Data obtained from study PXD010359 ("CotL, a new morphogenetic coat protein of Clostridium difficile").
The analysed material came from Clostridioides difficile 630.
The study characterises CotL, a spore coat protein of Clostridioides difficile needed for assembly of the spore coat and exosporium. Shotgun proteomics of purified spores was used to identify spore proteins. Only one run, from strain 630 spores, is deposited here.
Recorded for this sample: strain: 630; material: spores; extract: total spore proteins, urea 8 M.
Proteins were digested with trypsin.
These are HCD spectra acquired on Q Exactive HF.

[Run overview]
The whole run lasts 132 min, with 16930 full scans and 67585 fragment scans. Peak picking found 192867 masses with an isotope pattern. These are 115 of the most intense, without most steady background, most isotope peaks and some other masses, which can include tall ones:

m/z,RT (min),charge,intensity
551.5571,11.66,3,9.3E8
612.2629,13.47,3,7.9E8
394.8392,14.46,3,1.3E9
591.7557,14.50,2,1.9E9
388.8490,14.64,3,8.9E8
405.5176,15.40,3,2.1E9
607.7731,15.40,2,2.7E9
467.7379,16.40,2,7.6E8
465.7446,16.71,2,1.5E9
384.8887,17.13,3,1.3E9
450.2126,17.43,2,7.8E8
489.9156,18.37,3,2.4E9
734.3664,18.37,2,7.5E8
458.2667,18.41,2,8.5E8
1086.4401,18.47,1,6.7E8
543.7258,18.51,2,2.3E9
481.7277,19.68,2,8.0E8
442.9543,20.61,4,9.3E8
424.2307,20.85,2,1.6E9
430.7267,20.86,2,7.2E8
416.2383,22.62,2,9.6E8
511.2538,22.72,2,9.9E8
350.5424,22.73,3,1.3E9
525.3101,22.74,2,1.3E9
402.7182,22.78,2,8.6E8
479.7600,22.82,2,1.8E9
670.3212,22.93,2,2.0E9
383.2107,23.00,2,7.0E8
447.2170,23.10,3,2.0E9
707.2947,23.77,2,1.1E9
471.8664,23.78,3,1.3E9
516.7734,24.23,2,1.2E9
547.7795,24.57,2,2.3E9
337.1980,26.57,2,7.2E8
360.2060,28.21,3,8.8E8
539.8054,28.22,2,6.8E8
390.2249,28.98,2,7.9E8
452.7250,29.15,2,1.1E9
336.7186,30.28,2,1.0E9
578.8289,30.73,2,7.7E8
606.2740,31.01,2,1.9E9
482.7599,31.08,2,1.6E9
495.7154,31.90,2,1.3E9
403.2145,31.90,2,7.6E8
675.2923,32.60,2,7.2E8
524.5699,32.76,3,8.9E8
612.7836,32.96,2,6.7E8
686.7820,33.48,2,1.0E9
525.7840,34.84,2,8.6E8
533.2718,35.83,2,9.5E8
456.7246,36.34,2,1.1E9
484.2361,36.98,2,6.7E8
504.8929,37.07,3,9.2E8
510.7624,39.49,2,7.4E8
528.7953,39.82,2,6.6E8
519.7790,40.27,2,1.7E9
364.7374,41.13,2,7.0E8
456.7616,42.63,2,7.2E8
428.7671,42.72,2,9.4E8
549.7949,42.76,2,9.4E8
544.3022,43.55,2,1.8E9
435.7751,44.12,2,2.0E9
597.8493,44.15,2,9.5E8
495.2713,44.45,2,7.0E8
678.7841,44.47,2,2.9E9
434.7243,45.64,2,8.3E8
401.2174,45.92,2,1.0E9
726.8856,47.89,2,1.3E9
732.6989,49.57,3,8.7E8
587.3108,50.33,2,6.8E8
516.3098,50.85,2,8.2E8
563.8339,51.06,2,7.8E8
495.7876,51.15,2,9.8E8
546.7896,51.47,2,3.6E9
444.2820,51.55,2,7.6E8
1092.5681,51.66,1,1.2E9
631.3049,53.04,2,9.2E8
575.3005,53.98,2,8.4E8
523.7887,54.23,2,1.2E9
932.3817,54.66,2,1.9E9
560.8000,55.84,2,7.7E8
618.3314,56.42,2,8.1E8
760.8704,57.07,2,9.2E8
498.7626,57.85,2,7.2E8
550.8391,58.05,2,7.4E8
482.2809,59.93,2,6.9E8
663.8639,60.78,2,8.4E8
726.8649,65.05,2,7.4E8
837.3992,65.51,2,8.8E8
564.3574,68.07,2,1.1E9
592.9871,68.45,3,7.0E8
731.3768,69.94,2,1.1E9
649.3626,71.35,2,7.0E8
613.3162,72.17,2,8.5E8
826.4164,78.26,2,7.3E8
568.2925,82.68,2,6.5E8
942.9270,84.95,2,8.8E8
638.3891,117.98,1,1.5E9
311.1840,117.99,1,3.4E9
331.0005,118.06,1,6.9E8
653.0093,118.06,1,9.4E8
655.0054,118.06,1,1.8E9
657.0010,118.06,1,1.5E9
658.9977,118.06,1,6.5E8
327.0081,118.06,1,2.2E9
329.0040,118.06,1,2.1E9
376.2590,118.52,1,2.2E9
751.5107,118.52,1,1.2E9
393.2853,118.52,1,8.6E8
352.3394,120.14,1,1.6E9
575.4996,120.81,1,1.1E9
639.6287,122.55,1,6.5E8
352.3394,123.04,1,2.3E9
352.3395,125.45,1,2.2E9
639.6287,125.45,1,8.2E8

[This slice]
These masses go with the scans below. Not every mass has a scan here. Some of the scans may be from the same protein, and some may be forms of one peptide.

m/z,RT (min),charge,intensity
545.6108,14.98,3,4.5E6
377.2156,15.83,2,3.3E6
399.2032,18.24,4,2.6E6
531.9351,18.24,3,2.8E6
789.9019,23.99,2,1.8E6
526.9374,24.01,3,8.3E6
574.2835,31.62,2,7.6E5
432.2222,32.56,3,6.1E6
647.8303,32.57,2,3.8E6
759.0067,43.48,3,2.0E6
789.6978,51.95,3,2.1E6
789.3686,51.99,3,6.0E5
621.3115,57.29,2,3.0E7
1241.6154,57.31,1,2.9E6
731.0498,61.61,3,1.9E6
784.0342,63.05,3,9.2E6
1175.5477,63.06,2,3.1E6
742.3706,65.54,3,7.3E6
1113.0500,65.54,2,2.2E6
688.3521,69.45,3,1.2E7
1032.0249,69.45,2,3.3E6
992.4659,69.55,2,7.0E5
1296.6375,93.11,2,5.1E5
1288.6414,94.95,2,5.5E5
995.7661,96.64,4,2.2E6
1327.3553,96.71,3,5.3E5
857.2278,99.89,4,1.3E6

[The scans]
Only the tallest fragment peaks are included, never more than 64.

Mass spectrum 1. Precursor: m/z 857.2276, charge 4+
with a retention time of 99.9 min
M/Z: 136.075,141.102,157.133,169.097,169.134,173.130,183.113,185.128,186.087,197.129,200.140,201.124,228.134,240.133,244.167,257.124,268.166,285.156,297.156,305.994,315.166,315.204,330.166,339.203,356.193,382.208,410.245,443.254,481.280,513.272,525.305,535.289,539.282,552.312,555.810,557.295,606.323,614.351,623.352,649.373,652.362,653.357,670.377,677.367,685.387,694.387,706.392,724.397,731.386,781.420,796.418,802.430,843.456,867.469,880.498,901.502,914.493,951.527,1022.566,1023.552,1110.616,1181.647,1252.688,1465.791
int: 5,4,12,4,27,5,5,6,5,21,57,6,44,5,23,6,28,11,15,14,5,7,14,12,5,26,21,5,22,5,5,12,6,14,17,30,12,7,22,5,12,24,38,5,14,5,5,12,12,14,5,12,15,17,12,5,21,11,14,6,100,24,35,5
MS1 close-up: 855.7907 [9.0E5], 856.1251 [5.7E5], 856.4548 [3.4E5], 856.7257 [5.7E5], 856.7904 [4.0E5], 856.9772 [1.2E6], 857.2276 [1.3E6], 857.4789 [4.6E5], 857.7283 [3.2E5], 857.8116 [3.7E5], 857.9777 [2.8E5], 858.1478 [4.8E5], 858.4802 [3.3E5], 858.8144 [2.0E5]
Matched peaks:
244.167  y2+ +PK
315.204  y3+ +A
614.351  y6+ +AEV
685.387  y7+ +A
843.456  y9+ +SA
914.493  y10+ +A
1110.616  y12+ +PV
555.810  y12++
1181.647  y13+ +A
1252.688  y14+ +A
1465.791  y16+ +NV
228.134  b2+ +NI
315.166  b3+ +S
557.295  b5+ +LE
670.377  b6+ +I
525.305  y5-H2O+
724.397  y16-H2O++
297.156  b3-H2O+
539.282  b5-H2O+
652.362  b6-H2O+
200.140  a2+
141.102  int. AP-CO
169.097  int. AP
169.134  int. PV-CO
173.130  int. IS-CO
183.113  int. IS-H2O
186.087  int. GQ
197.129  int. PV
201.124  int. IS
240.133  int. AAP
257.124  int. AGQ
268.166  int. APV
285.156  int. VAN
330.166  int. SLE
339.203  int. VAAP
356.193  int. VAGQ
382.208  int. PVAN
481.280  int. PVANV
552.312  int. PVANVA
Putative peptide: NISLEIPLSVAGQAGVAAPVANVAAPVASAAAEVAPK as its M+2 isotope
Reliability: probable
Other possibilities: NISLEIPLSVAGQAGVAAPVAN[Deamidated]VAAPVASAAAEVAPK as its M+1 isotope - outside chance
Deamidation and a 13C precursor both add about 1 Da.
Protein: D-proline reductase proprotein prdA (prdA, Q17ZY9)

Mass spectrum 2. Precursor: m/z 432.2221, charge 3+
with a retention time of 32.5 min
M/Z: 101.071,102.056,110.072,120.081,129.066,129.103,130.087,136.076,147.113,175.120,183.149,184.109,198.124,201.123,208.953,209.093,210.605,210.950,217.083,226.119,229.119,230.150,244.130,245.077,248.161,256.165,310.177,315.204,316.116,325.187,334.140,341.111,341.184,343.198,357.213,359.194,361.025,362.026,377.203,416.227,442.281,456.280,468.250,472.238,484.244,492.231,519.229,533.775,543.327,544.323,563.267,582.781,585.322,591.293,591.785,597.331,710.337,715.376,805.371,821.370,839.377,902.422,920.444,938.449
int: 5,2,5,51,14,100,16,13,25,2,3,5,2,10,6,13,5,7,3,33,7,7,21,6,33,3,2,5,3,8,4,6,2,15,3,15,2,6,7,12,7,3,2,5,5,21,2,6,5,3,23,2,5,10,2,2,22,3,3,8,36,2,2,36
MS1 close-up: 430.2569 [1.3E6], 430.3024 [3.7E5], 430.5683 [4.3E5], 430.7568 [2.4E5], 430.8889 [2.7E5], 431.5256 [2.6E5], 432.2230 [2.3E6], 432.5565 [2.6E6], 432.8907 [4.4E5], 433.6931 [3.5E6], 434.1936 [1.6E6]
Matched peaks:
147.113  y1+ +K
248.161  y2+ +T
377.203  y3+ +E
492.231  y4+ +D
563.267  y5+ +A
710.337  y6+ +F
839.377  y7+ +E
938.449  y8+ +V
533.775  y9++ +K
591.293  y10++ +D
229.119  b2+ +ID
357.213  b3+ +K
456.280  b4+ +V
585.322  b5+ +E
129.103  y1-H2O+
130.087  y1-NH3+
230.150  y2-H2O+
359.194  y3-H2O+
821.370  y7-H2O+
920.444  y8-H2O+
582.781  y10-NH3++
715.376  b6-NH3+
201.123  a2+
217.083  int. DE-CO
244.130  int. DK
245.077  int. DE
316.116  int. ADE
334.140  int. FAD
343.198  int. DKV
472.238  int. DKVE
102.056  immonium E
120.081  immonium F
Putative peptide: IDKVEFADETK
Reliability: secure
Protein: D-proline reductase proprotein prdA (prdA, Q17ZY9)

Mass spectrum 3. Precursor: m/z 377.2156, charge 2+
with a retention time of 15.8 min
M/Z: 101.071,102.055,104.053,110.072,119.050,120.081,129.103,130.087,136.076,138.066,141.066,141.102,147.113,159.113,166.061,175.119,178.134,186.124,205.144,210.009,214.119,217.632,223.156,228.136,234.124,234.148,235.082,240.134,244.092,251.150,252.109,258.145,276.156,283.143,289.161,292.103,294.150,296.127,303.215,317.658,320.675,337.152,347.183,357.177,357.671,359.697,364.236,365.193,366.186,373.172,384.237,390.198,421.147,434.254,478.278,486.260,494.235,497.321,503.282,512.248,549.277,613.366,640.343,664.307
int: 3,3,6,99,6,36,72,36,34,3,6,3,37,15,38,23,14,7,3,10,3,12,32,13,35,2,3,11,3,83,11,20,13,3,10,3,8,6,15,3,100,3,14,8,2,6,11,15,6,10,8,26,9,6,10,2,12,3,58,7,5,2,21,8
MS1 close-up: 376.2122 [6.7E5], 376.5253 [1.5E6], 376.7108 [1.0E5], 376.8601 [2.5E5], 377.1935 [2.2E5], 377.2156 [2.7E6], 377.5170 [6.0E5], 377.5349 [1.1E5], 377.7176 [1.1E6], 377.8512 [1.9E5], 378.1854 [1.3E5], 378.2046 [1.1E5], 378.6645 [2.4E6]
Matched peaks:
147.113  y1+ +K
390.198  y4+ +GEG
503.282  y5+ +I
640.343  y6+ +H
320.675  y6++
251.150  b2+ +IH
364.236  b3+ +I
129.103  y1-H2O+
130.087  y1-NH3+
186.124  y2-H2O+
373.172  y4-NH3+
486.260  y5-NH3+
223.156  a2+
244.092  int. GEG
357.177  int. IGEG
102.055  immonium E
110.072  immonium H
Putative peptide: IHIGEGK
Reliability: uncertain
Other possibilities: IHIGGEK - outside chance
The order of two neighbouring residues is in doubt.
Protein: D-proline reductase proprotein prdA (prdA, Q17ZY9), if the peptide is right

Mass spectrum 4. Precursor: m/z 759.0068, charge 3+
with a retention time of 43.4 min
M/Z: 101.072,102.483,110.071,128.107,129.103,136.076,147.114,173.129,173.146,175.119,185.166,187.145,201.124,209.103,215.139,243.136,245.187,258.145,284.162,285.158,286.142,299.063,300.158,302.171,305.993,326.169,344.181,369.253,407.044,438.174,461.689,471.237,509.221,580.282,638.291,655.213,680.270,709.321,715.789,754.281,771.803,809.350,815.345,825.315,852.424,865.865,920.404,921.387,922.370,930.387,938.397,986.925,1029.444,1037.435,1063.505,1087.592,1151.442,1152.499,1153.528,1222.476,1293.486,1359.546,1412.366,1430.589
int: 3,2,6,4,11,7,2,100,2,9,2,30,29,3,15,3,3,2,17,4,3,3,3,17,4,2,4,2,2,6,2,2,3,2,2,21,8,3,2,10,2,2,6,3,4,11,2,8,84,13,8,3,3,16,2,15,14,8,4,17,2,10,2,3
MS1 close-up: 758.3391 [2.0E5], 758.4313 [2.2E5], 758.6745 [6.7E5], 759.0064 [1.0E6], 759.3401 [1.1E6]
Matched peaks:
175.119  y1+ +R
655.213  y4+ +C[Carbamidomethyl]C[Carbamidomethyl]C[Carbamidomethyl]
754.281  y5+ +V
825.315  y6+ +A
922.370  y7+ +P
461.689  y7++
1151.442  y9+ +ND
1222.476  y10+ +A
1359.546  y11+ +H
680.270  y11++
1430.589  y12+ +A
715.789  y12++
815.345  y14++ +AQ
865.865  y15++ +T
930.387  y16++ +E
986.925  y17++ +L
201.124  b2+ +SI
302.171  b3+ +T
921.387  y16-H2O++
284.162  b3-H2O+
173.129  a2+
187.145  int. IT-CO
209.103  int. AH
215.139  int. IT
243.136  int. LE
326.169  int. TLE-H2O
344.181  int. TLE
438.174  int. HAND
101.072  immonium Q
110.071  immonium H
Putative peptide: SITLETAQAHANDPAVC[Carbamidomethyl]C[Carbamidomethyl]C[Carbamidomethyl]R as its M+1 isotope
Reliability: secure
Protein: D-proline reductase proprotein prdA (prdA, Q17ZY9)

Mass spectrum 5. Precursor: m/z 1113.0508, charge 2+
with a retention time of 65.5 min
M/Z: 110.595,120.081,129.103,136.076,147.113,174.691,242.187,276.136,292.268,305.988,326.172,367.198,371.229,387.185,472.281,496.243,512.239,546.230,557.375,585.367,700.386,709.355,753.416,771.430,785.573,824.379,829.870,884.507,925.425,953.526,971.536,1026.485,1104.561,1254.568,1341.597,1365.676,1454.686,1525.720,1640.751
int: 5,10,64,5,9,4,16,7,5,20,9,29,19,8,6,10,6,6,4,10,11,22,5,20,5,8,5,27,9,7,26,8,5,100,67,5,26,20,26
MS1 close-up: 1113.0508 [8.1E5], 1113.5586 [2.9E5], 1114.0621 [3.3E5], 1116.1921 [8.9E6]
Matched peaks:
147.113  y1+ +K
367.198  y3+ +GY
496.243  y4+ +E
709.355  y6+ +NV
824.379  y7+ +D
925.425  y8+ +T
1026.485  y9+ +T
1254.568  y11+ +PM
1341.597  y12+ +S
1454.686  y13+ +L
1525.720  y14+ +A
1640.751  y15+ +D
242.187  b2+ +LK
371.229  b3+ +E
472.281  b4+ +T
585.367  b5+ +L
700.386  b6+ +D
771.430  b7+ +A
884.507  b8+ +L
971.536  b9+ +S
129.103  y1-H2O+
753.416  b7-H2O+
953.526  b9-H2O+
387.185  int. DALS
136.076  immonium Y
Putative peptide: LKETLDALSPMTTDNVEGYK
Reliability: secure
Protein: D-proline reductase proprotein prdA (prdA, Q17ZY9)

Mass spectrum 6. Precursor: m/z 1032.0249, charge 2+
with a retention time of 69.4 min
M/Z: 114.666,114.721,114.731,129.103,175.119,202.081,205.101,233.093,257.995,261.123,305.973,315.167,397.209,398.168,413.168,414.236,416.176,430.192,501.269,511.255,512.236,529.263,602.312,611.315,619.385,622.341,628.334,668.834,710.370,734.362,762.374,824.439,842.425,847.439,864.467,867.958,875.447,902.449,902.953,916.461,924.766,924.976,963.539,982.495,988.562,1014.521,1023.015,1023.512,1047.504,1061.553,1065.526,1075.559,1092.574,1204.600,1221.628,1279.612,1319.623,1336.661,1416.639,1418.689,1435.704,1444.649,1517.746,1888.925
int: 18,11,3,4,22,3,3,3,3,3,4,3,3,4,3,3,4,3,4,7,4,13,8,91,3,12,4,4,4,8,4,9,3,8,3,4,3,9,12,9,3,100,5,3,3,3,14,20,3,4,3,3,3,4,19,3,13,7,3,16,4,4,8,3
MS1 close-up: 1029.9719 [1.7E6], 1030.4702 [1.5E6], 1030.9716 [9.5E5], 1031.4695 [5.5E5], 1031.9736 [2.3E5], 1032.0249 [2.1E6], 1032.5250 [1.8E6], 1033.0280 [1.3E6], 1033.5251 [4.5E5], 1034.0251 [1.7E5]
Matched peaks:
175.119  y1+ +R
622.341  y4+ +QYR
864.467  y6+ +IE
963.539  y7+ +V
1092.574  y8+ +E
1221.628  y9+ +E
611.315  y9++
1336.661  y10+ +D
668.834  y10++
1435.704  y11+ +V
824.439  y13++ +LV
867.958  y14++ +S
924.976  y15++ +N
982.495  y16++ +D
416.176  b4+
529.263  b5+ +L
628.334  b6+ +V
842.425  b8+ +VD
1888.925  b16+
734.362  y5-NH3+
847.439  y6-NH3+
1075.559  y8-NH3+
1204.600  y9-NH3+
602.312  y9-H2O++
1319.623  y10-NH3+
1418.689  y11-NH3+
1517.746  y12-NH3+
916.461  y15-NH3++
398.168  b4-H2O+
511.255  b5-H2O+
512.236  b5-NH3+
710.370  b7-NH3+
501.269  a5+
1023.015  precursor-H2O++
1023.512  precursor-NH3++
202.081  int. NS
315.167  int. NSL
414.236  int. NSLV
430.192  int. DNSL
Putative peptide: VDNSLVVDEEVIEQYRR
Reliability: secure
Protein: D-proline reductase proprotein prdA (prdA, Q17ZY9)

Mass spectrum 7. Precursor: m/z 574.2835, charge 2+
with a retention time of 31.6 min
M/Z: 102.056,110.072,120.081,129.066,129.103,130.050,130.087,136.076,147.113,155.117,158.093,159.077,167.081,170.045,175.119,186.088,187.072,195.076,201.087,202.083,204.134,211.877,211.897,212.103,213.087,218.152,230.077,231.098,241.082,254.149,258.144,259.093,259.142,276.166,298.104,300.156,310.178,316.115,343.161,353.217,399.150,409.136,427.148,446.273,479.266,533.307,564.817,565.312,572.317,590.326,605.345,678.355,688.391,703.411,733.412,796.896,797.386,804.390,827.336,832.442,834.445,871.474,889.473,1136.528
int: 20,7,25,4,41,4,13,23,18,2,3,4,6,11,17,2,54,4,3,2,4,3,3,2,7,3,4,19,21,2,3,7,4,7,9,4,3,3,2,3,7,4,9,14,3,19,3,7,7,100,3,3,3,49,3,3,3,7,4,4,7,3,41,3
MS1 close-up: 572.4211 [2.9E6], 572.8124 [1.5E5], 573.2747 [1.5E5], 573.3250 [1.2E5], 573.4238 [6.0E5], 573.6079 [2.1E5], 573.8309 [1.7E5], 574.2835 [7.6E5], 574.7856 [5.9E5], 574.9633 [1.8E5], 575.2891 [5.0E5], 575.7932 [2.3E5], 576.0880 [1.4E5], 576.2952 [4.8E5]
Matched peaks:
175.119  y1+ +R
276.166  y2+ +T
446.273  y4+ +GI
533.307  y5+ +S
590.326  y6+ +G
703.411  y7+ +L
889.473  y9+ +GE
259.093  b2+ +EE
316.115  b3+ +G
158.093  y1-NH3+
259.142  y2-NH3+
572.317  y6-H2O+
871.474  y9-H2O+
241.082  b2-H2O+
298.104  b3-H2O+
427.148  b4-H2O+
102.056  a1+
231.098  a2+
159.077  int. EG-CO
187.072  int. EG
202.083  int. GSG
258.144  int. LGS
300.156  int. GEL
Putative peptide: EEGELGSGITR
Reliability: secure
Protein: D-proline reductase proprotein prdA (prdA, Q17ZY9)

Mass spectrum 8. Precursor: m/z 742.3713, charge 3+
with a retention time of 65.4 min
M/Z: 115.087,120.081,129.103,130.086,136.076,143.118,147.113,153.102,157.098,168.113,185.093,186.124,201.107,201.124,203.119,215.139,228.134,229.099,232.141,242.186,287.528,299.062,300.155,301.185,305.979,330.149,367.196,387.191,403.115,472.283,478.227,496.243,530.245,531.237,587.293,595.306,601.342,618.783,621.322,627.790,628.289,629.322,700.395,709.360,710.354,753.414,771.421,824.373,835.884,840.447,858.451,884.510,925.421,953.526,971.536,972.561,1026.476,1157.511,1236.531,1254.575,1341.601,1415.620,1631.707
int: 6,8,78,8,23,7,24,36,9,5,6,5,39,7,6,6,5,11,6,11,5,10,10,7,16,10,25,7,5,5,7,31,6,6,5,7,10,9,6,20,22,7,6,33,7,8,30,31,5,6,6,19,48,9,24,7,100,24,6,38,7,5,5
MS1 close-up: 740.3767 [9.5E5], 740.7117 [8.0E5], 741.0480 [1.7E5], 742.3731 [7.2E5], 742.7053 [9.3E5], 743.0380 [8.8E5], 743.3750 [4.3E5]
Same neutral mass as scan 5, in a different charge state and at about the same time. Recurring here: that scan's y3+, y4+, y6+, y7+, y8+, y9+, y11+ and y12+.
Matched peaks:
147.113  y1+ +K
367.196  y3+ +GY
496.243  y4+ +E
595.306  y5+ +V
709.360  y6+ +N
824.373  y7+ +D
925.421  y8+ +T
1026.476  y9+ +T
1157.511  y10+ +M
1254.575  y11+ +P
627.790  y11++
1341.601  y12+ +S
242.186  b2+ +LK
472.283  b4+ +ET
700.395  b6+ +LD
771.421  b7+ +A
884.510  b8+ +L
971.536  b9+ +S
129.103  y1-H2O+
130.086  y1-NH3+
478.227  y4-H2O+
618.783  y11-H2O++
753.414  b7-H2O+
953.526  b9-H2O+
157.098  int. SP-CO
185.093  int. SP
201.107  int. PM-CO
201.124  int. LS
215.139  int. TL
229.099  int. PM
300.155  int. LDA
330.149  int. PMT
136.076  immonium Y
628.289  y11++ M+1
Putative peptide: LKETLDALSPMTTDNVEGYK
Reliability: secure
Protein: D-proline reductase proprotein prdA (prdA, Q17ZY9)

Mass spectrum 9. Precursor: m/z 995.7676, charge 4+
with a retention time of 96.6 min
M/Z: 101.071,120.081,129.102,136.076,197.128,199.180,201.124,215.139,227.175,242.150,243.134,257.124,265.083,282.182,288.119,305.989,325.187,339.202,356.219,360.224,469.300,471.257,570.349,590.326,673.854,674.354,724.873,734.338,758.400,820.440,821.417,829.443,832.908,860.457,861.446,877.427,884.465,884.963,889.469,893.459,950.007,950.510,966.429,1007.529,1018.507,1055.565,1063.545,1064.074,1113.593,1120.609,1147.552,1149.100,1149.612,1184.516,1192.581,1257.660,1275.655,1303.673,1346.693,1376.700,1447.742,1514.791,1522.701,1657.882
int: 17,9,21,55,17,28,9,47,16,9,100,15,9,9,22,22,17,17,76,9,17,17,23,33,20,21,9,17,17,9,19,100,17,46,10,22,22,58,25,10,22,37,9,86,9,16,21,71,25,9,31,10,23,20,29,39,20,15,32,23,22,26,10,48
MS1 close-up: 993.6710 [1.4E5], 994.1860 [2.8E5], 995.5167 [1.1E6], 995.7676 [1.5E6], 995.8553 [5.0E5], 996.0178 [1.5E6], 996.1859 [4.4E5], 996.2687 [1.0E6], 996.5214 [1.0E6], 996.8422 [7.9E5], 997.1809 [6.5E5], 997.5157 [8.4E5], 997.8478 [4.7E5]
Matched peaks:
590.326  y6+
889.469  y9+ +GEL
1018.507  y10+ +E
1147.552  y11+ +E
1275.655  y12+ +K
1376.700  y13+ +T
1447.742  y14+ +A
1657.882  y16+ +PI
829.443  y16++
893.459  y17++ +Q
950.007  y18++ +I
1007.529  y19++ +D
1064.074  y20++ +L
1113.593  y21++ +V
1149.100  y22++ +A
243.134  b2+ +LE
356.219  b3+ +I
469.300  b4+ +I
570.349  b5+ +T
1303.673  b11+
877.427  b15++
1257.660  y12-H2O+
820.440  y16-H2O++
884.465  y17-H2O++
884.963  y17-NH3++
1055.565  b9-H2O+
724.873  b12-H2O++
832.908  b14-H2O++
215.139  a2+
199.180  int. II-CO
227.175  int. II
242.150  int. IQ
282.182  int. PIA
288.119  int. SEA
339.202  int. IQP
734.338  int. PDKYET
101.071  immonium Q
136.076  immonium Y
950.510  y18++ M+1
Putative peptide: LEIITPDKYETYSEAVLDIQPIATKEEGELGSGITR as its M+1 isotope
Reliability: secure
Protein: D-proline reductase proprotein prdA (prdA, Q17ZY9)

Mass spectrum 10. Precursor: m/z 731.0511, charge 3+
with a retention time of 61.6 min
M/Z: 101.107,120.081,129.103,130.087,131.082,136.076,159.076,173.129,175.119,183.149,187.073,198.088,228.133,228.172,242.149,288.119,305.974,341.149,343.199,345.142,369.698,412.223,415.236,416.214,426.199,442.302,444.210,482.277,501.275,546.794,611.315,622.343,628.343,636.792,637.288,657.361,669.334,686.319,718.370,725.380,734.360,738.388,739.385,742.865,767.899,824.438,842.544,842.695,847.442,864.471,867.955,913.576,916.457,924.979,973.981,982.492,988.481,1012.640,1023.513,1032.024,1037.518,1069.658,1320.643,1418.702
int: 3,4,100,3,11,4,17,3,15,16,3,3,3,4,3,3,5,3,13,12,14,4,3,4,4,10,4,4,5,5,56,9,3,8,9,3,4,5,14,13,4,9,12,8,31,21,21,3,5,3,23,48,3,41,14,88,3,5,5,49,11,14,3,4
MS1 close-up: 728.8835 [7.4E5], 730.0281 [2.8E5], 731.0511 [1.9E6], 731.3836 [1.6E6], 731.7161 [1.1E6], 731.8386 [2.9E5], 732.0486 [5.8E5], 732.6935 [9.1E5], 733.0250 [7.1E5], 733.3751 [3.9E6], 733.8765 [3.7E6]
Compared with scan 6, this peptide measures about 128.10 Da heavier. Shared peaks include that scan's y1+, y4+, y6+, y9++, y13++, y14++, y15++ and y16++. Moved by the same mass: scan 6's b5+ to 657.361 (b6+ here).
Matched peaks:
175.119  y1+ +R
622.343  y4+ +QYR
864.471  y6+ +IE
482.277  y7++ +V
546.794  y8++ +E
611.315  y9++ +E
718.370  y11++ +VD
767.899  y12++ +V
824.438  y13++ +L
867.955  y14++ +S
924.979  y15++ +N
982.492  y16++ +D
1032.024  y17++ +V
228.172  b2+ +KV
343.199  b3+ +D
657.361  b6+ +NSL
734.360  y5-NH3+
847.442  y6-NH3+
1418.702  y11-NH3+
916.457  y15-NH3++
973.981  y16-NH3++
1023.513  y17-NH3++
101.107  a1+
725.380  precursor-NH3+++
136.076  immonium Y
Putative peptide: KVDNSLVVDEEVIEQYRR
Reliability: secure
Protein: D-proline reductase proprotein prdA (prdA, Q17ZY9)

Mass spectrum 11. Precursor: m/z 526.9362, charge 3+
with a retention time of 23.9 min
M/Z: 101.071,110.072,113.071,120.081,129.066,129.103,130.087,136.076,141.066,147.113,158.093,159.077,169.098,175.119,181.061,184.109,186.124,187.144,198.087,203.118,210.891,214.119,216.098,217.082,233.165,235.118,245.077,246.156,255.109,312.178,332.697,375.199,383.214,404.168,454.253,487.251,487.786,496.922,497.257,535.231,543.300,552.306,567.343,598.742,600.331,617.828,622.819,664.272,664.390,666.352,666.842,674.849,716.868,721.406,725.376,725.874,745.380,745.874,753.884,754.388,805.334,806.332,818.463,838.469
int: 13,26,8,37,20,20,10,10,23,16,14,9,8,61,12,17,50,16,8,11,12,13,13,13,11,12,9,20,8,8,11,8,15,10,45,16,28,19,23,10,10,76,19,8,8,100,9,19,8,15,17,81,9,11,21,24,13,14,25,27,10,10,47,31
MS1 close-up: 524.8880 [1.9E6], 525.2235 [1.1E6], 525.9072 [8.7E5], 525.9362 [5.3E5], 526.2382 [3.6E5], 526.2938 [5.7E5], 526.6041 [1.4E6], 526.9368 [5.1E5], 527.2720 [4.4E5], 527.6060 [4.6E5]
Matched peaks:
175.119  y1+ +R
312.178  y2+ +H
383.214  y3+ +A
454.253  y4+ +A
567.343  y5+ +L
664.390  y6+ +P
332.697  y6++
721.406  y7+ +G
818.463  y8+ +P
487.786  y9++ +R
552.306  y10++ +E
617.828  y11++ +M
674.849  y12++ +N
725.376  y13++ +T
753.884  y14++ +G
129.066  b2+ +AG
158.093  y1-NH3+
543.300  y10-H2O++
101.071  a2+
141.066  int. GT-H2O
159.077  int. GT
198.087  int. TN-H2O
216.098  int. TN
110.072  immonium H
725.874  y13++ M+1
754.388  y14++ M+1
Putative peptide: AGTNMERPGPLAAHR as its M+1 isotope
Reliability: secure
Protein: D-proline reductase proprotein prdA (prdA, Q17ZY9)

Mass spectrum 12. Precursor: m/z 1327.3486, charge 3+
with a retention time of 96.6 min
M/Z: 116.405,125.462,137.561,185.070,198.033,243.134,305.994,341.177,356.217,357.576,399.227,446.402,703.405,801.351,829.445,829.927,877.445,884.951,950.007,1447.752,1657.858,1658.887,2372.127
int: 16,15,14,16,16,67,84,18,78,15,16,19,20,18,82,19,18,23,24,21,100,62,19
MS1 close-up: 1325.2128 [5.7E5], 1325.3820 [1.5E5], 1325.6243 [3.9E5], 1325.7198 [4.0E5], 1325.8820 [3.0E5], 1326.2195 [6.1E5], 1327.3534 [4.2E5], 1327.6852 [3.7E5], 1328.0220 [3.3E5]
Matched peaks:
703.405  y7+
1447.752  y14+
1657.858  y16+ +PI
829.445  y16++
950.007  y18++ +IQ
243.134  b2+ +LE
356.217  b3+ +I
877.445  b15++
884.951  y17-NH3++
399.227  int. AVLD
Putative peptide: LEIITPDKYETYSEAVLDIQPIATKEEGELGSGITR as its M+1 isotope
Reliability: uncertain
Other possibilities: LEIITPDKYETYSEAVLDIQ[Deamidated]PIATKEEGELGSGITR - outside chance
Deamidation and a 13C precursor both add about 1 Da.
Protein: D-proline reductase proprotein prdA (prdA, Q17ZY9), if the peptide is right

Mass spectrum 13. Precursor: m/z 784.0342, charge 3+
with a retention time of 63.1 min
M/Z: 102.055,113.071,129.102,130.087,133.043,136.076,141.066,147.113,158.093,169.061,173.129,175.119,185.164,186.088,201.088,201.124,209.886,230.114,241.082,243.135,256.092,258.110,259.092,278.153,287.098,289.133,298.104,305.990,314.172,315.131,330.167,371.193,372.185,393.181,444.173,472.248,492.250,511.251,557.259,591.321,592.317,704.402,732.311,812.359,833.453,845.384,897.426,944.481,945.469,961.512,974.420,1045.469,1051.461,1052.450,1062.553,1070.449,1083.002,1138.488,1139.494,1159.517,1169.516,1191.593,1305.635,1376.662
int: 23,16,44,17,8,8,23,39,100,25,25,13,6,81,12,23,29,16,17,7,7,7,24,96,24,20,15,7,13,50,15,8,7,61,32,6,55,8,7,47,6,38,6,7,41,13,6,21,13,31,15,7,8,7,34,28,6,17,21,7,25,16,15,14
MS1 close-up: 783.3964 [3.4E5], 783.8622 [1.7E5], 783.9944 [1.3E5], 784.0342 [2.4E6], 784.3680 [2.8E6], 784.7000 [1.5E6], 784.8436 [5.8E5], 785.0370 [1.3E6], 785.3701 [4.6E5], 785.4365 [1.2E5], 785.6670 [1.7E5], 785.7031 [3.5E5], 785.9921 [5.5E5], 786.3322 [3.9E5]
Matched peaks:
147.113  y1+ +K
278.153  y2+ +M
393.181  y3+ +D
492.250  y4+ +V
591.321  y5+ +V
704.402  y6+ +L
833.453  y7+ +E
961.512  y8+ +Q
1062.553  y9+ +T
1191.593  y10+ +E
1305.635  y11+ +N
1376.662  y12+ +A
897.426  y15++ +C[Carbamidomethyl]KE
1083.002  y18++ +EEI
186.088  b2+ +NA
315.131  b3+ +E
444.173  b4+ +E
557.259  b5+ +I
845.384  b7+ +C[Carbamidomethyl]K
974.420  b8+ +E
1045.469  b9+ +A
1159.517  b10+ +N
129.102  y1-H2O+
130.087  y1-NH3+
944.481  y8-NH3+
472.248  y8-H2O++
169.061  b2-NH3+
298.104  b3-NH3+
158.093  a2+
201.088  int. AE
230.114  int. TQ
241.082  int. EE-H2O
243.135  int. EI
258.110  int. QE
259.092  int. EE
289.133  int. C[Carbamidomethyl]K
314.172  int. VVD
371.193  int. QEL
102.055  immonium E
133.043  immonium C(cam)
Putative peptide: NAEEIC[Carbamidomethyl]KEANETQELVVDMK
Reliability: secure
Protein: D-proline reductase proprotein prdA (prdA, Q17ZY9)

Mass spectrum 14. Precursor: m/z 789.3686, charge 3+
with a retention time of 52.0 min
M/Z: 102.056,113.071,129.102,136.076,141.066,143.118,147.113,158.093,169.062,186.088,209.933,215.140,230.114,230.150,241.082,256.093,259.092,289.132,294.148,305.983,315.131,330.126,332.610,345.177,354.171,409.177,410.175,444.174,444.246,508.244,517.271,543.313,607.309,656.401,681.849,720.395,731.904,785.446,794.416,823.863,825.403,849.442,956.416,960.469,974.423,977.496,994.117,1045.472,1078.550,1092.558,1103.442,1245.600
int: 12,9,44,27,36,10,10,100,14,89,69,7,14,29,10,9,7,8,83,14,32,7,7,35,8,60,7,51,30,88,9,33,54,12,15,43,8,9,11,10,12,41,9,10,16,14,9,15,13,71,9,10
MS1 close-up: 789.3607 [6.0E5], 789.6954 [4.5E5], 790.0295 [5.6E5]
Against scan 13, the neutral mass is about 16.00 Da heavier. The peaks in common include that scan's b2+, b3+, b4+, b8+, b9+ and y1+. Shifted by that mass: scan 13's y3+ to 409.177, y4+ to 508.244, y5+ to 607.309, y6+ to 720.395, y7+ to 849.442.
Matched peaks:
147.113  y1+ +K
294.148  y2+ +M[Oxidation]
409.177  y3+ +D
508.244  y4+ +V
607.309  y5+ +V
720.395  y6+ +L
849.442  y7+ +E
977.496  y8+ +Q
1078.550  y9+ +T
825.403  y14++
186.088  b2+ +NA
315.131  b3+ +E
444.174  b4+ +E
974.423  b8+
1045.472  b9+ +A
823.863  b14++
129.102  y1-H2O+
230.150  y2-CH4SO+
345.177  y3-CH4SO+
444.246  y4-CH4SO+
543.313  y5-CH4SO+
656.401  y6-CH4SO+
785.446  y7-CH4SO+
960.469  y8-NH3+
169.062  b2-NH3+
956.416  b8-H2O+
158.093  a2+
230.114  int. TQ
241.082  int. EE-H2O
259.092  int. EE
289.132  int. C[Carbamidomethyl]K
102.056  immonium E
Putative peptide: NAEEIC[Carbamidomethyl]KEANETQELVVDM[Oxidation]K
Reliability: secure
Protein: D-proline reductase proprotein prdA (prdA, Q17ZY9)

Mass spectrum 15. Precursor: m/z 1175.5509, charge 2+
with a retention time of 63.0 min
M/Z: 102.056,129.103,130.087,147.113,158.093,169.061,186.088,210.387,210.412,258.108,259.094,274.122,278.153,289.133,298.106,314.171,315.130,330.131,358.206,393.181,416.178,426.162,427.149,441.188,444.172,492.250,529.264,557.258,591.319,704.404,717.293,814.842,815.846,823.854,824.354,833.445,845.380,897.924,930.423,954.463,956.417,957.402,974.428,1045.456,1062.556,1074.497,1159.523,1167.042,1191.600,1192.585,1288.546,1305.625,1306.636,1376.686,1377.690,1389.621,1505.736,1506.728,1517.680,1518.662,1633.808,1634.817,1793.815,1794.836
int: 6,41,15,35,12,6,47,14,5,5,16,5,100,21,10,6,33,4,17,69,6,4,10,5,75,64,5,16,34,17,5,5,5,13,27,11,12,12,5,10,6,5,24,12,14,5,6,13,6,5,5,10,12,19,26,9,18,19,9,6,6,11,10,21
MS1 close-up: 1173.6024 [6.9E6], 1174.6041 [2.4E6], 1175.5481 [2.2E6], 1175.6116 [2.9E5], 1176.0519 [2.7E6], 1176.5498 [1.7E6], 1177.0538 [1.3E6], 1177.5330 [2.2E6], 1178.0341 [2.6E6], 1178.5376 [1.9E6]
Same neutral mass as scan 13, in a different charge state and at about the same time. Recurring here: that scan's y4+, y5+, y6+, y7+, y9+, y10+, y11+ and y12+.
Matched peaks:
147.113  y1+ +K
278.153  y2+ +M
393.181  y3+ +D
492.250  y4+ +V
591.319  y5+ +V
704.404  y6+ +L
833.445  y7+ +E
1062.556  y9+ +TQ
1191.600  y10+ +E
1305.625  y11+ +N
1376.686  y12+ +A
1505.736  y13+ +E
1633.808  y14+ +K
1793.815  y15+ +C[Carbamidomethyl]
186.088  b2+ +NA
315.130  b3+ +E
444.172  b4+ +E
557.258  b5+ +I
717.293  b6+ +C[Carbamidomethyl]
845.380  b7+ +K
974.428  b8+ +E
1045.456  b9+ +A
1159.523  b10+ +N
1288.546  b11+ +E
1389.621  b12+ +T
1517.680  b13+ +Q
823.854  b14++ +E
129.103  y1-H2O+
130.087  y1-NH3+
1074.497  y18-NH3++
169.061  b2-NH3+
298.106  b3-NH3+
426.162  b4-H2O+
427.149  b4-NH3+
956.417  b8-H2O+
957.402  b8-NH3+
814.842  b14-H2O++
158.093  a2+
416.178  a4+
529.264  a5+
1167.042  precursor-NH3++
258.108  int. QE
259.094  int. EE
274.122  int. IC[Carbamidomethyl]
289.133  int. C[Carbamidomethyl]K
314.171  int. VVD
330.131  int. AEE
102.056  immonium E
1306.636  y11+ M+1
1377.690  y12+ M+1
1506.728  y13+ M+1
1634.817  y14+ M+1
Putative peptide: NAEEIC[Carbamidomethyl]KEANETQELVVDMK
Reliability: secure
Protein: D-proline reductase proprotein prdA (prdA, Q17ZY9)

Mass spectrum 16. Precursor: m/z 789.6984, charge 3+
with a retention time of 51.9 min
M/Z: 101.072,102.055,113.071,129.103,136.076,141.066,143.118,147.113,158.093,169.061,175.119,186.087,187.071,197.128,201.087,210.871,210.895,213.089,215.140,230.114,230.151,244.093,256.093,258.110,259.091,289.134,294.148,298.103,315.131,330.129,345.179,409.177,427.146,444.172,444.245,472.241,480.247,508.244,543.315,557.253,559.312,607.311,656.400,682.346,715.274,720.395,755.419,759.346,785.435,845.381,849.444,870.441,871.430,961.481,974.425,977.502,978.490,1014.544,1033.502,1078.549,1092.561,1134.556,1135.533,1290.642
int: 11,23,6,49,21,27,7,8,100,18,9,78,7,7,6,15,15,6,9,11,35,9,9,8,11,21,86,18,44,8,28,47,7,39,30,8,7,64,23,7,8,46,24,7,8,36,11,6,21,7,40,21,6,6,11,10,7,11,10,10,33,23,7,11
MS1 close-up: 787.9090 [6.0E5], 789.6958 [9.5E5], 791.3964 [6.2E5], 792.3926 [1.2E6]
Matched peaks:
147.113  y1+ +K
294.148  y2+ +M[Oxidation]
409.177  y3+ +D
508.244  y4+ +V
607.311  y5+ +V
720.395  y6+ +L
849.444  y7+ +E
977.502  y8+ +Q
1078.549  y9+ +T
186.087  b2+ +NA
315.131  b3+ +E
444.172  b4+ +E
557.253  b5+ +I
845.381  b7+ +C[Carbamidomethyl]K
974.425  b8+ +E
129.103  y1-H2O+
230.151  y2-CH4SO+
345.179  y3-CH4SO+
444.245  y4-CH4SO+
543.315  y5-CH4SO+
656.400  y6-CH4SO+
785.435  y7-CH4SO+
480.247  y8-H2O++
1014.544  y9-CH4SO+
169.061  b2-NH3+
298.103  b3-NH3+
427.146  b4-NH3+
158.093  a2+
201.087  int. AE
230.114  int. TQ
244.093  int. NE
258.110  int. QE
259.091  int. EE
289.134  int. C[Carbamidomethyl]K
330.129  int. AEE
472.241  int. TQEL
101.072  immonium Q
102.055  immonium E
Putative peptide: NAEEIC[Carbamidomethyl]KEANETQELVVDM[Oxidation]K as its M+1 isotope
Reliability: probable
Other possibilities: NAEEIC[Carbamidomethyl]KEAN[Deamidated]ETQELVVDM[Oxidation]K - outside chance
Deamidation and a 13C precursor both add about 1 Da.
Protein: D-proline reductase proprotein prdA (prdA, Q17ZY9)

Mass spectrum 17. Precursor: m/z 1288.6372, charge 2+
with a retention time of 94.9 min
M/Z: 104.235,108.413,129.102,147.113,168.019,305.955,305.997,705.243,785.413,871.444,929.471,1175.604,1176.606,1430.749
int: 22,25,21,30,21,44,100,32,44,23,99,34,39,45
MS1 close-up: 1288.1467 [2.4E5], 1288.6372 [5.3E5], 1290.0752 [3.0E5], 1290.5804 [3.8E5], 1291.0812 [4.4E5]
Matched peaks:
147.113  y1+ +K
785.413  y7+
929.471  y9+ +GS
1175.604  y11+ +FV
1430.749  y14+ +GVV
705.243  b6+
129.102  y1-H2O+
1176.606  y11+ M+1
Putative peptide: AMEDEEIDLVGVVFVGSPQVNAEK as its M+1 isotope
Reliability: probable
Protein: D-proline reductase proprotein prdA (prdA, Q17ZY9)

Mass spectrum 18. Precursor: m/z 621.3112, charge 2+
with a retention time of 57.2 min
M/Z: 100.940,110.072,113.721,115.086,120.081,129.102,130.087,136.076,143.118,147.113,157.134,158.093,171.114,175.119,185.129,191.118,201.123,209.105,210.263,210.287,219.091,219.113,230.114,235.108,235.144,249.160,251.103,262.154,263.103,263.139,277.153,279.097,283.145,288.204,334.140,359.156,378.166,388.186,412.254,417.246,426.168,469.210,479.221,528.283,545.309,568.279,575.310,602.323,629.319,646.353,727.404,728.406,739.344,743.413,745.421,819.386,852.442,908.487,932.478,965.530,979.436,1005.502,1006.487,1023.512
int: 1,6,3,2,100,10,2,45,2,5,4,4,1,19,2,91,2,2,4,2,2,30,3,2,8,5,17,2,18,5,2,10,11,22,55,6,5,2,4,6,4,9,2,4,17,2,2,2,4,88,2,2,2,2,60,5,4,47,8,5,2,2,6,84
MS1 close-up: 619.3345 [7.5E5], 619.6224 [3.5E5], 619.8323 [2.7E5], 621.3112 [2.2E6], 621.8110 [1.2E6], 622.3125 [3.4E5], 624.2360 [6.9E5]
Matched peaks:
175.119  y1+ +R
288.204  y2+ +I
417.246  y3+ +E
545.309  y4+ +Q
646.353  y5+ +T
745.421  y6+ +V
908.487  y7+ +Y
1023.512  y8+ +D
219.113  b2+ +AF
334.140  b3+ +D
158.093  y1-NH3+
528.283  y4-NH3+
727.404  y6-H2O+
1005.502  y8-H2O+
1006.487  y8-NH3+
191.118  a2+
201.123  int. VT
230.114  int. TQ
235.108  int. FD-CO
235.144  int. YV-CO
251.103  int. DY-CO
263.103  int. FD
263.139  int. YV
279.097  int. DY
359.156  int. TQE
378.166  int. DYV
426.168  int. FDY
120.081  immonium F
136.076  immonium Y
Putative peptide: AFDYVTQEIR
Reliability: secure
Protein: D-proline reductase proprotein prdA (prdA, Q17ZY9)

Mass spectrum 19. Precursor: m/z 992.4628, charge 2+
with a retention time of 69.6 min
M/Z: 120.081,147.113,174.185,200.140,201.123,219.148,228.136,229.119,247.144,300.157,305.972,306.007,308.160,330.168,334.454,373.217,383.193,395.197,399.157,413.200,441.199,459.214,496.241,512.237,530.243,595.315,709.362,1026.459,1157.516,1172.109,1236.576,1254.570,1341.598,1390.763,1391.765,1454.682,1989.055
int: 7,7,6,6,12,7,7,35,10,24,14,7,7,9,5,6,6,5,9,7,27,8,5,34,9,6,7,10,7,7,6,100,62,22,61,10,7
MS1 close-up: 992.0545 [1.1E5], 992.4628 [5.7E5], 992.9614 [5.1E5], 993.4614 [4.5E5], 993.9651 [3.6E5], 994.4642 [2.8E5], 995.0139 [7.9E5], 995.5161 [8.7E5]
Against scan 5, this peptide measures about 241.18 Da lighter. Recurring here: scan 5's y1+, y4+, y6+, y11+, y12+ and y13+. Moved by the same mass: scan 5's b6+ to 459.214 (b4+ here), b7+ to 530.243 (b5+ here).
Matched peaks:
147.113  y1+ +K
496.241  y4+ +EGY
595.315  y5+ +V
709.362  y6+ +N
1026.459  y9+ +TTD
1157.516  y10+ +M
1254.570  y11+ +P
1341.598  y12+ +S
1454.682  y13+ +L
459.214  b4+
530.243  b5+ +A
1236.576  y11-H2O+
441.199  b4-H2O+
512.237  b5-H2O+
201.123  int. LS
229.119  int. LD
300.157  int. LDA
330.168  int. TLD
Putative peptide: ETLDALSPMTTDNVEGYK
Reliability: secure
Protein: D-proline reductase proprotein prdA (prdA, Q17ZY9)

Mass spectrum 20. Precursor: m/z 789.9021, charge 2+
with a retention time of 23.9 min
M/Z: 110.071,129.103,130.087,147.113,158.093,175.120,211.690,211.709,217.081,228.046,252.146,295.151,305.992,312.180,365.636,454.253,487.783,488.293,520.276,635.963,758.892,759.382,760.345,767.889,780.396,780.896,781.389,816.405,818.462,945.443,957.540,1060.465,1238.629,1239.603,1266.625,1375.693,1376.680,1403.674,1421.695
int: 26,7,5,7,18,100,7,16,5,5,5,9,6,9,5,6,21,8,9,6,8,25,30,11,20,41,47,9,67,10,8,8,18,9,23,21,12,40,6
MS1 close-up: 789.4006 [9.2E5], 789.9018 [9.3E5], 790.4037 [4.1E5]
Matched peaks:
175.120  y1+ +R
312.180  y2+ +H
454.253  y4+ +AA
818.462  y8+
487.783  y9++ +R
760.345  b7+
1266.625  b13+
1403.674  b14+ +H
158.093  y1-NH3+
295.151  y2-NH3+
957.540  y9-NH3+
1238.629  a13+
1375.693  a14+
780.396  precursor-H2O++
780.896  precursor-NH3++
110.071  immonium H
Putative peptide: AGTNMERPGPLAAHR as its M+1 isotope
Reliability: probable
Protein: D-proline reductase proprotein prdA (prdA, Q17ZY9)

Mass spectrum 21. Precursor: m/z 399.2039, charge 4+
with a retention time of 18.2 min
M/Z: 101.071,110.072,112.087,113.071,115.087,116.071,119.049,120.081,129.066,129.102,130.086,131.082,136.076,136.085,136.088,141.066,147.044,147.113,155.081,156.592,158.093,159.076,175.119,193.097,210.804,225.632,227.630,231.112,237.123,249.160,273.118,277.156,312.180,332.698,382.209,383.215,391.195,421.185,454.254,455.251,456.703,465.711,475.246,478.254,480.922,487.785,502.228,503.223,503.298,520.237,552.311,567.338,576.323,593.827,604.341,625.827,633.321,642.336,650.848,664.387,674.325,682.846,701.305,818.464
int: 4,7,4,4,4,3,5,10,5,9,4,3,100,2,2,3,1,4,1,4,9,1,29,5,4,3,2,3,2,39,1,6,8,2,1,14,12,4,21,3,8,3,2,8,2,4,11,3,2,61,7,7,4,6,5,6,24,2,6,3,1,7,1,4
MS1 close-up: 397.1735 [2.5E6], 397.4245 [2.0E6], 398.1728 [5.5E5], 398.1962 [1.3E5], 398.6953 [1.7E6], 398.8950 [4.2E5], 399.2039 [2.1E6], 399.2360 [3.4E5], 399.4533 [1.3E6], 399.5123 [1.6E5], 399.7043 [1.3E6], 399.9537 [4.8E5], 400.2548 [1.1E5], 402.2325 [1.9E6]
Matched peaks:
175.119  y1+ +R
312.180  y2+ +H
156.592  y2++
383.215  y3+ +A
454.254  y4+ +A
227.630  y4++
567.338  y5+ +L
664.387  y6+ +P
332.698  y6++
818.464  y8+ +PG
487.785  y9++ +R
552.311  y10++ +E
625.827  y11++ +M[Oxidation]
682.846  y12++ +N
129.066  b2+ +AG
465.711  b9++
158.093  y1-NH3+
593.827  y11-CH4SO++
650.848  y12-CH4SO++
456.703  b9-H2O++
101.071  a2+
273.118  int. GTN
110.072  immonium H
112.087  immonium R-NH3
Putative peptide: AGTNM[Oxidation]ERPGPLAAHR
Reliability: secure
Protein: D-proline reductase proprotein prdA (prdA, Q17ZY9)

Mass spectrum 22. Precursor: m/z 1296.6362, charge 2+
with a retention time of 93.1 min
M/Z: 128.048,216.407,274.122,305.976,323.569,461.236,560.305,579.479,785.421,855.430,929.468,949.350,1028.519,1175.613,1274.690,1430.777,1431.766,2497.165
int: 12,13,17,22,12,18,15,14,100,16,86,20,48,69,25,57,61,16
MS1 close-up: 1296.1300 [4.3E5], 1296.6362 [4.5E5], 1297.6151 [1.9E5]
Matched peaks:
461.236  y4+
560.305  y5+ +V
785.421  y7+ +PQ
929.468  y9+ +GS
1175.613  y11+ +FV
1274.690  y12+ +V
1430.777  y14+ +GV
949.350  b8+
855.430  y8-NH3+
Putative peptide: AM[Oxidation]EDEEIDLVGVVFVGSPQVNAEK as its M+1 isotope
Reliability: probable
Protein: D-proline reductase proprotein prdA (prdA, Q17ZY9)

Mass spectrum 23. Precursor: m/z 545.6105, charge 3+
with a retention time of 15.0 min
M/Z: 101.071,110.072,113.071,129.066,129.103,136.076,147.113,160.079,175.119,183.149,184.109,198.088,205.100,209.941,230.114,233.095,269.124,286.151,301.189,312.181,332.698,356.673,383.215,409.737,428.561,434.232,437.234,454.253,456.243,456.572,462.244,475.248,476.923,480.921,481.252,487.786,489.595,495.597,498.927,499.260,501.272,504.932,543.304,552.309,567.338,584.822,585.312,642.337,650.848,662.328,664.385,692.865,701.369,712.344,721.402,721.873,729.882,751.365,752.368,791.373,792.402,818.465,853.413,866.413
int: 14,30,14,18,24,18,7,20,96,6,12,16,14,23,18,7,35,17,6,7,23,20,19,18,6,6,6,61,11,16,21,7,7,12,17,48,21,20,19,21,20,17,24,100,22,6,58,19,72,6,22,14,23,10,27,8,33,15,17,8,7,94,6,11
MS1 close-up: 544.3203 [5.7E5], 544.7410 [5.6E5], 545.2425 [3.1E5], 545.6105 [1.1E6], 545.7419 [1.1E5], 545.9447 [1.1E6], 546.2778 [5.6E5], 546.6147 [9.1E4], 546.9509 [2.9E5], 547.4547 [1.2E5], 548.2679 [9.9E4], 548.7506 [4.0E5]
Compared with scan 21, this peptide measures about 41.02 Da heavier. Recurring here: that scan's y3+, y4+, y5+, y6+, y6++, y8+, y9++ and y10++.
Matched peaks:
175.119  y1+ +R
312.181  y2+ +H
383.215  y3+ +A
454.253  y4+ +A
567.338  y5+ +L
664.385  y6+ +P
332.698  y6++
818.465  y8+ +PG
409.737  y8++
487.786  y9++ +R
552.309  y10++ +E
129.066  b1+ +[Carbamidomethyl]-A
662.328  b13++
543.304  y10-H2O++
269.124  b3-H2O+
101.071  a1+
286.151  int. ER
110.072  immonium H
Putative peptide: [Carbamidomethyl]-AGTNMERPGPLAAHR
Reliability: favoured
Protein: D-proline reductase proprotein prdA (prdA, Q17ZY9), if the peptide is right

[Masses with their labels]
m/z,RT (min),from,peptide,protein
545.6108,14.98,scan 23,[Carbamidomethyl]-AGTNMERPGPLAAHR (uncertain),"prdA, if the peptide is right"
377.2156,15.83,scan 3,IHIGEGK (only a guess),"prdA, if the peptide is right"
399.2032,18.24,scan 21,AGTNM[Oxidation]ERPGPLAAHR,prdA
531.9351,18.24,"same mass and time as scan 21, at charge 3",AGTNM[Oxidation]ERPGPLAAHR,prdA
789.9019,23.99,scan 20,AGTNMERPGPLAAHR as its M+1 isotope,prdA
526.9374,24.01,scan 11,AGTNMERPGPLAAHR as its M+1 isotope,prdA
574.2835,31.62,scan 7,EEGELGSGITR,prdA
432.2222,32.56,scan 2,IDKVEFADETK,prdA
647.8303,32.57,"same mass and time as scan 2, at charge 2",IDKVEFADETK,prdA
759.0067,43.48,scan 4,SITLETAQAHANDPAVC[Carbamidomethyl]C[Carbamidomethyl]C[Carbamidomethyl]R as its M+1 isotope,prdA
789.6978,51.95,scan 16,NAEEIC[Carbamidomethyl]KEANETQELVVDM[Oxidation]K as its M+1 isotope,prdA
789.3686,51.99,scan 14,NAEEIC[Carbamidomethyl]KEANETQELVVDM[Oxidation]K,prdA
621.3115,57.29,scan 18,AFDYVTQEIR,prdA
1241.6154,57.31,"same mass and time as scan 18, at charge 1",AFDYVTQEIR,prdA
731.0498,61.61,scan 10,KVDNSLVVDEEVIEQYRR,prdA
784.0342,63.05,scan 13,NAEEIC[Carbamidomethyl]KEANETQELVVDMK,prdA
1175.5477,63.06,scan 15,NAEEIC[Carbamidomethyl]KEANETQELVVDMK,prdA
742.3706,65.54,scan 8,LKETLDALSPMTTDNVEGYK,prdA
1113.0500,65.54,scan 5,LKETLDALSPMTTDNVEGYK,prdA
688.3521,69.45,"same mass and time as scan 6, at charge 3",VDNSLVVDEEVIEQYRR,prdA
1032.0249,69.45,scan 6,VDNSLVVDEEVIEQYRR,prdA
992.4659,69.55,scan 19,ETLDALSPMTTDNVEGYK,prdA
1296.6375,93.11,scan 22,AM[Oxidation]EDEEIDLVGVVFVGSPQVNAEK as its M+1 isotope,prdA
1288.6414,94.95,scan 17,AMEDEEIDLVGVVFVGSPQVNAEK as its M+1 isotope,prdA
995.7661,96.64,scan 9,LEIITPDKYETYSEAVLDIQPIATKEEGELGSGITR as its M+1 isotope,prdA
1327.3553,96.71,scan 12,LEIITPDKYETYSEAVLDIQPIATKEEGELGSGITR as its M+1 isotope (uncertain),"prdA, if the peptide is right"
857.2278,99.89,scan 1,NISLEIPLSVAGQAGVAAPVANVAAPVASAAAEVAPK as its M+2 isotope,prdA

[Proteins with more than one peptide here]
- Scans 1, 2, 4, 5, 6, 7, 8, 9, 10, 11, 13, 14, 15, 16, 17, 18, 19, 20, 21 and 22: 13 peptides of D-proline reductase proprotein prdA (prdA, Q17ZY9). These scans cover residues 2-21, 65-84, 129-165, 182-192, 202-257, 313-337, 342-359 and 442-465 of its 626 residues. Scans 3, 12 and 23 may belong here too.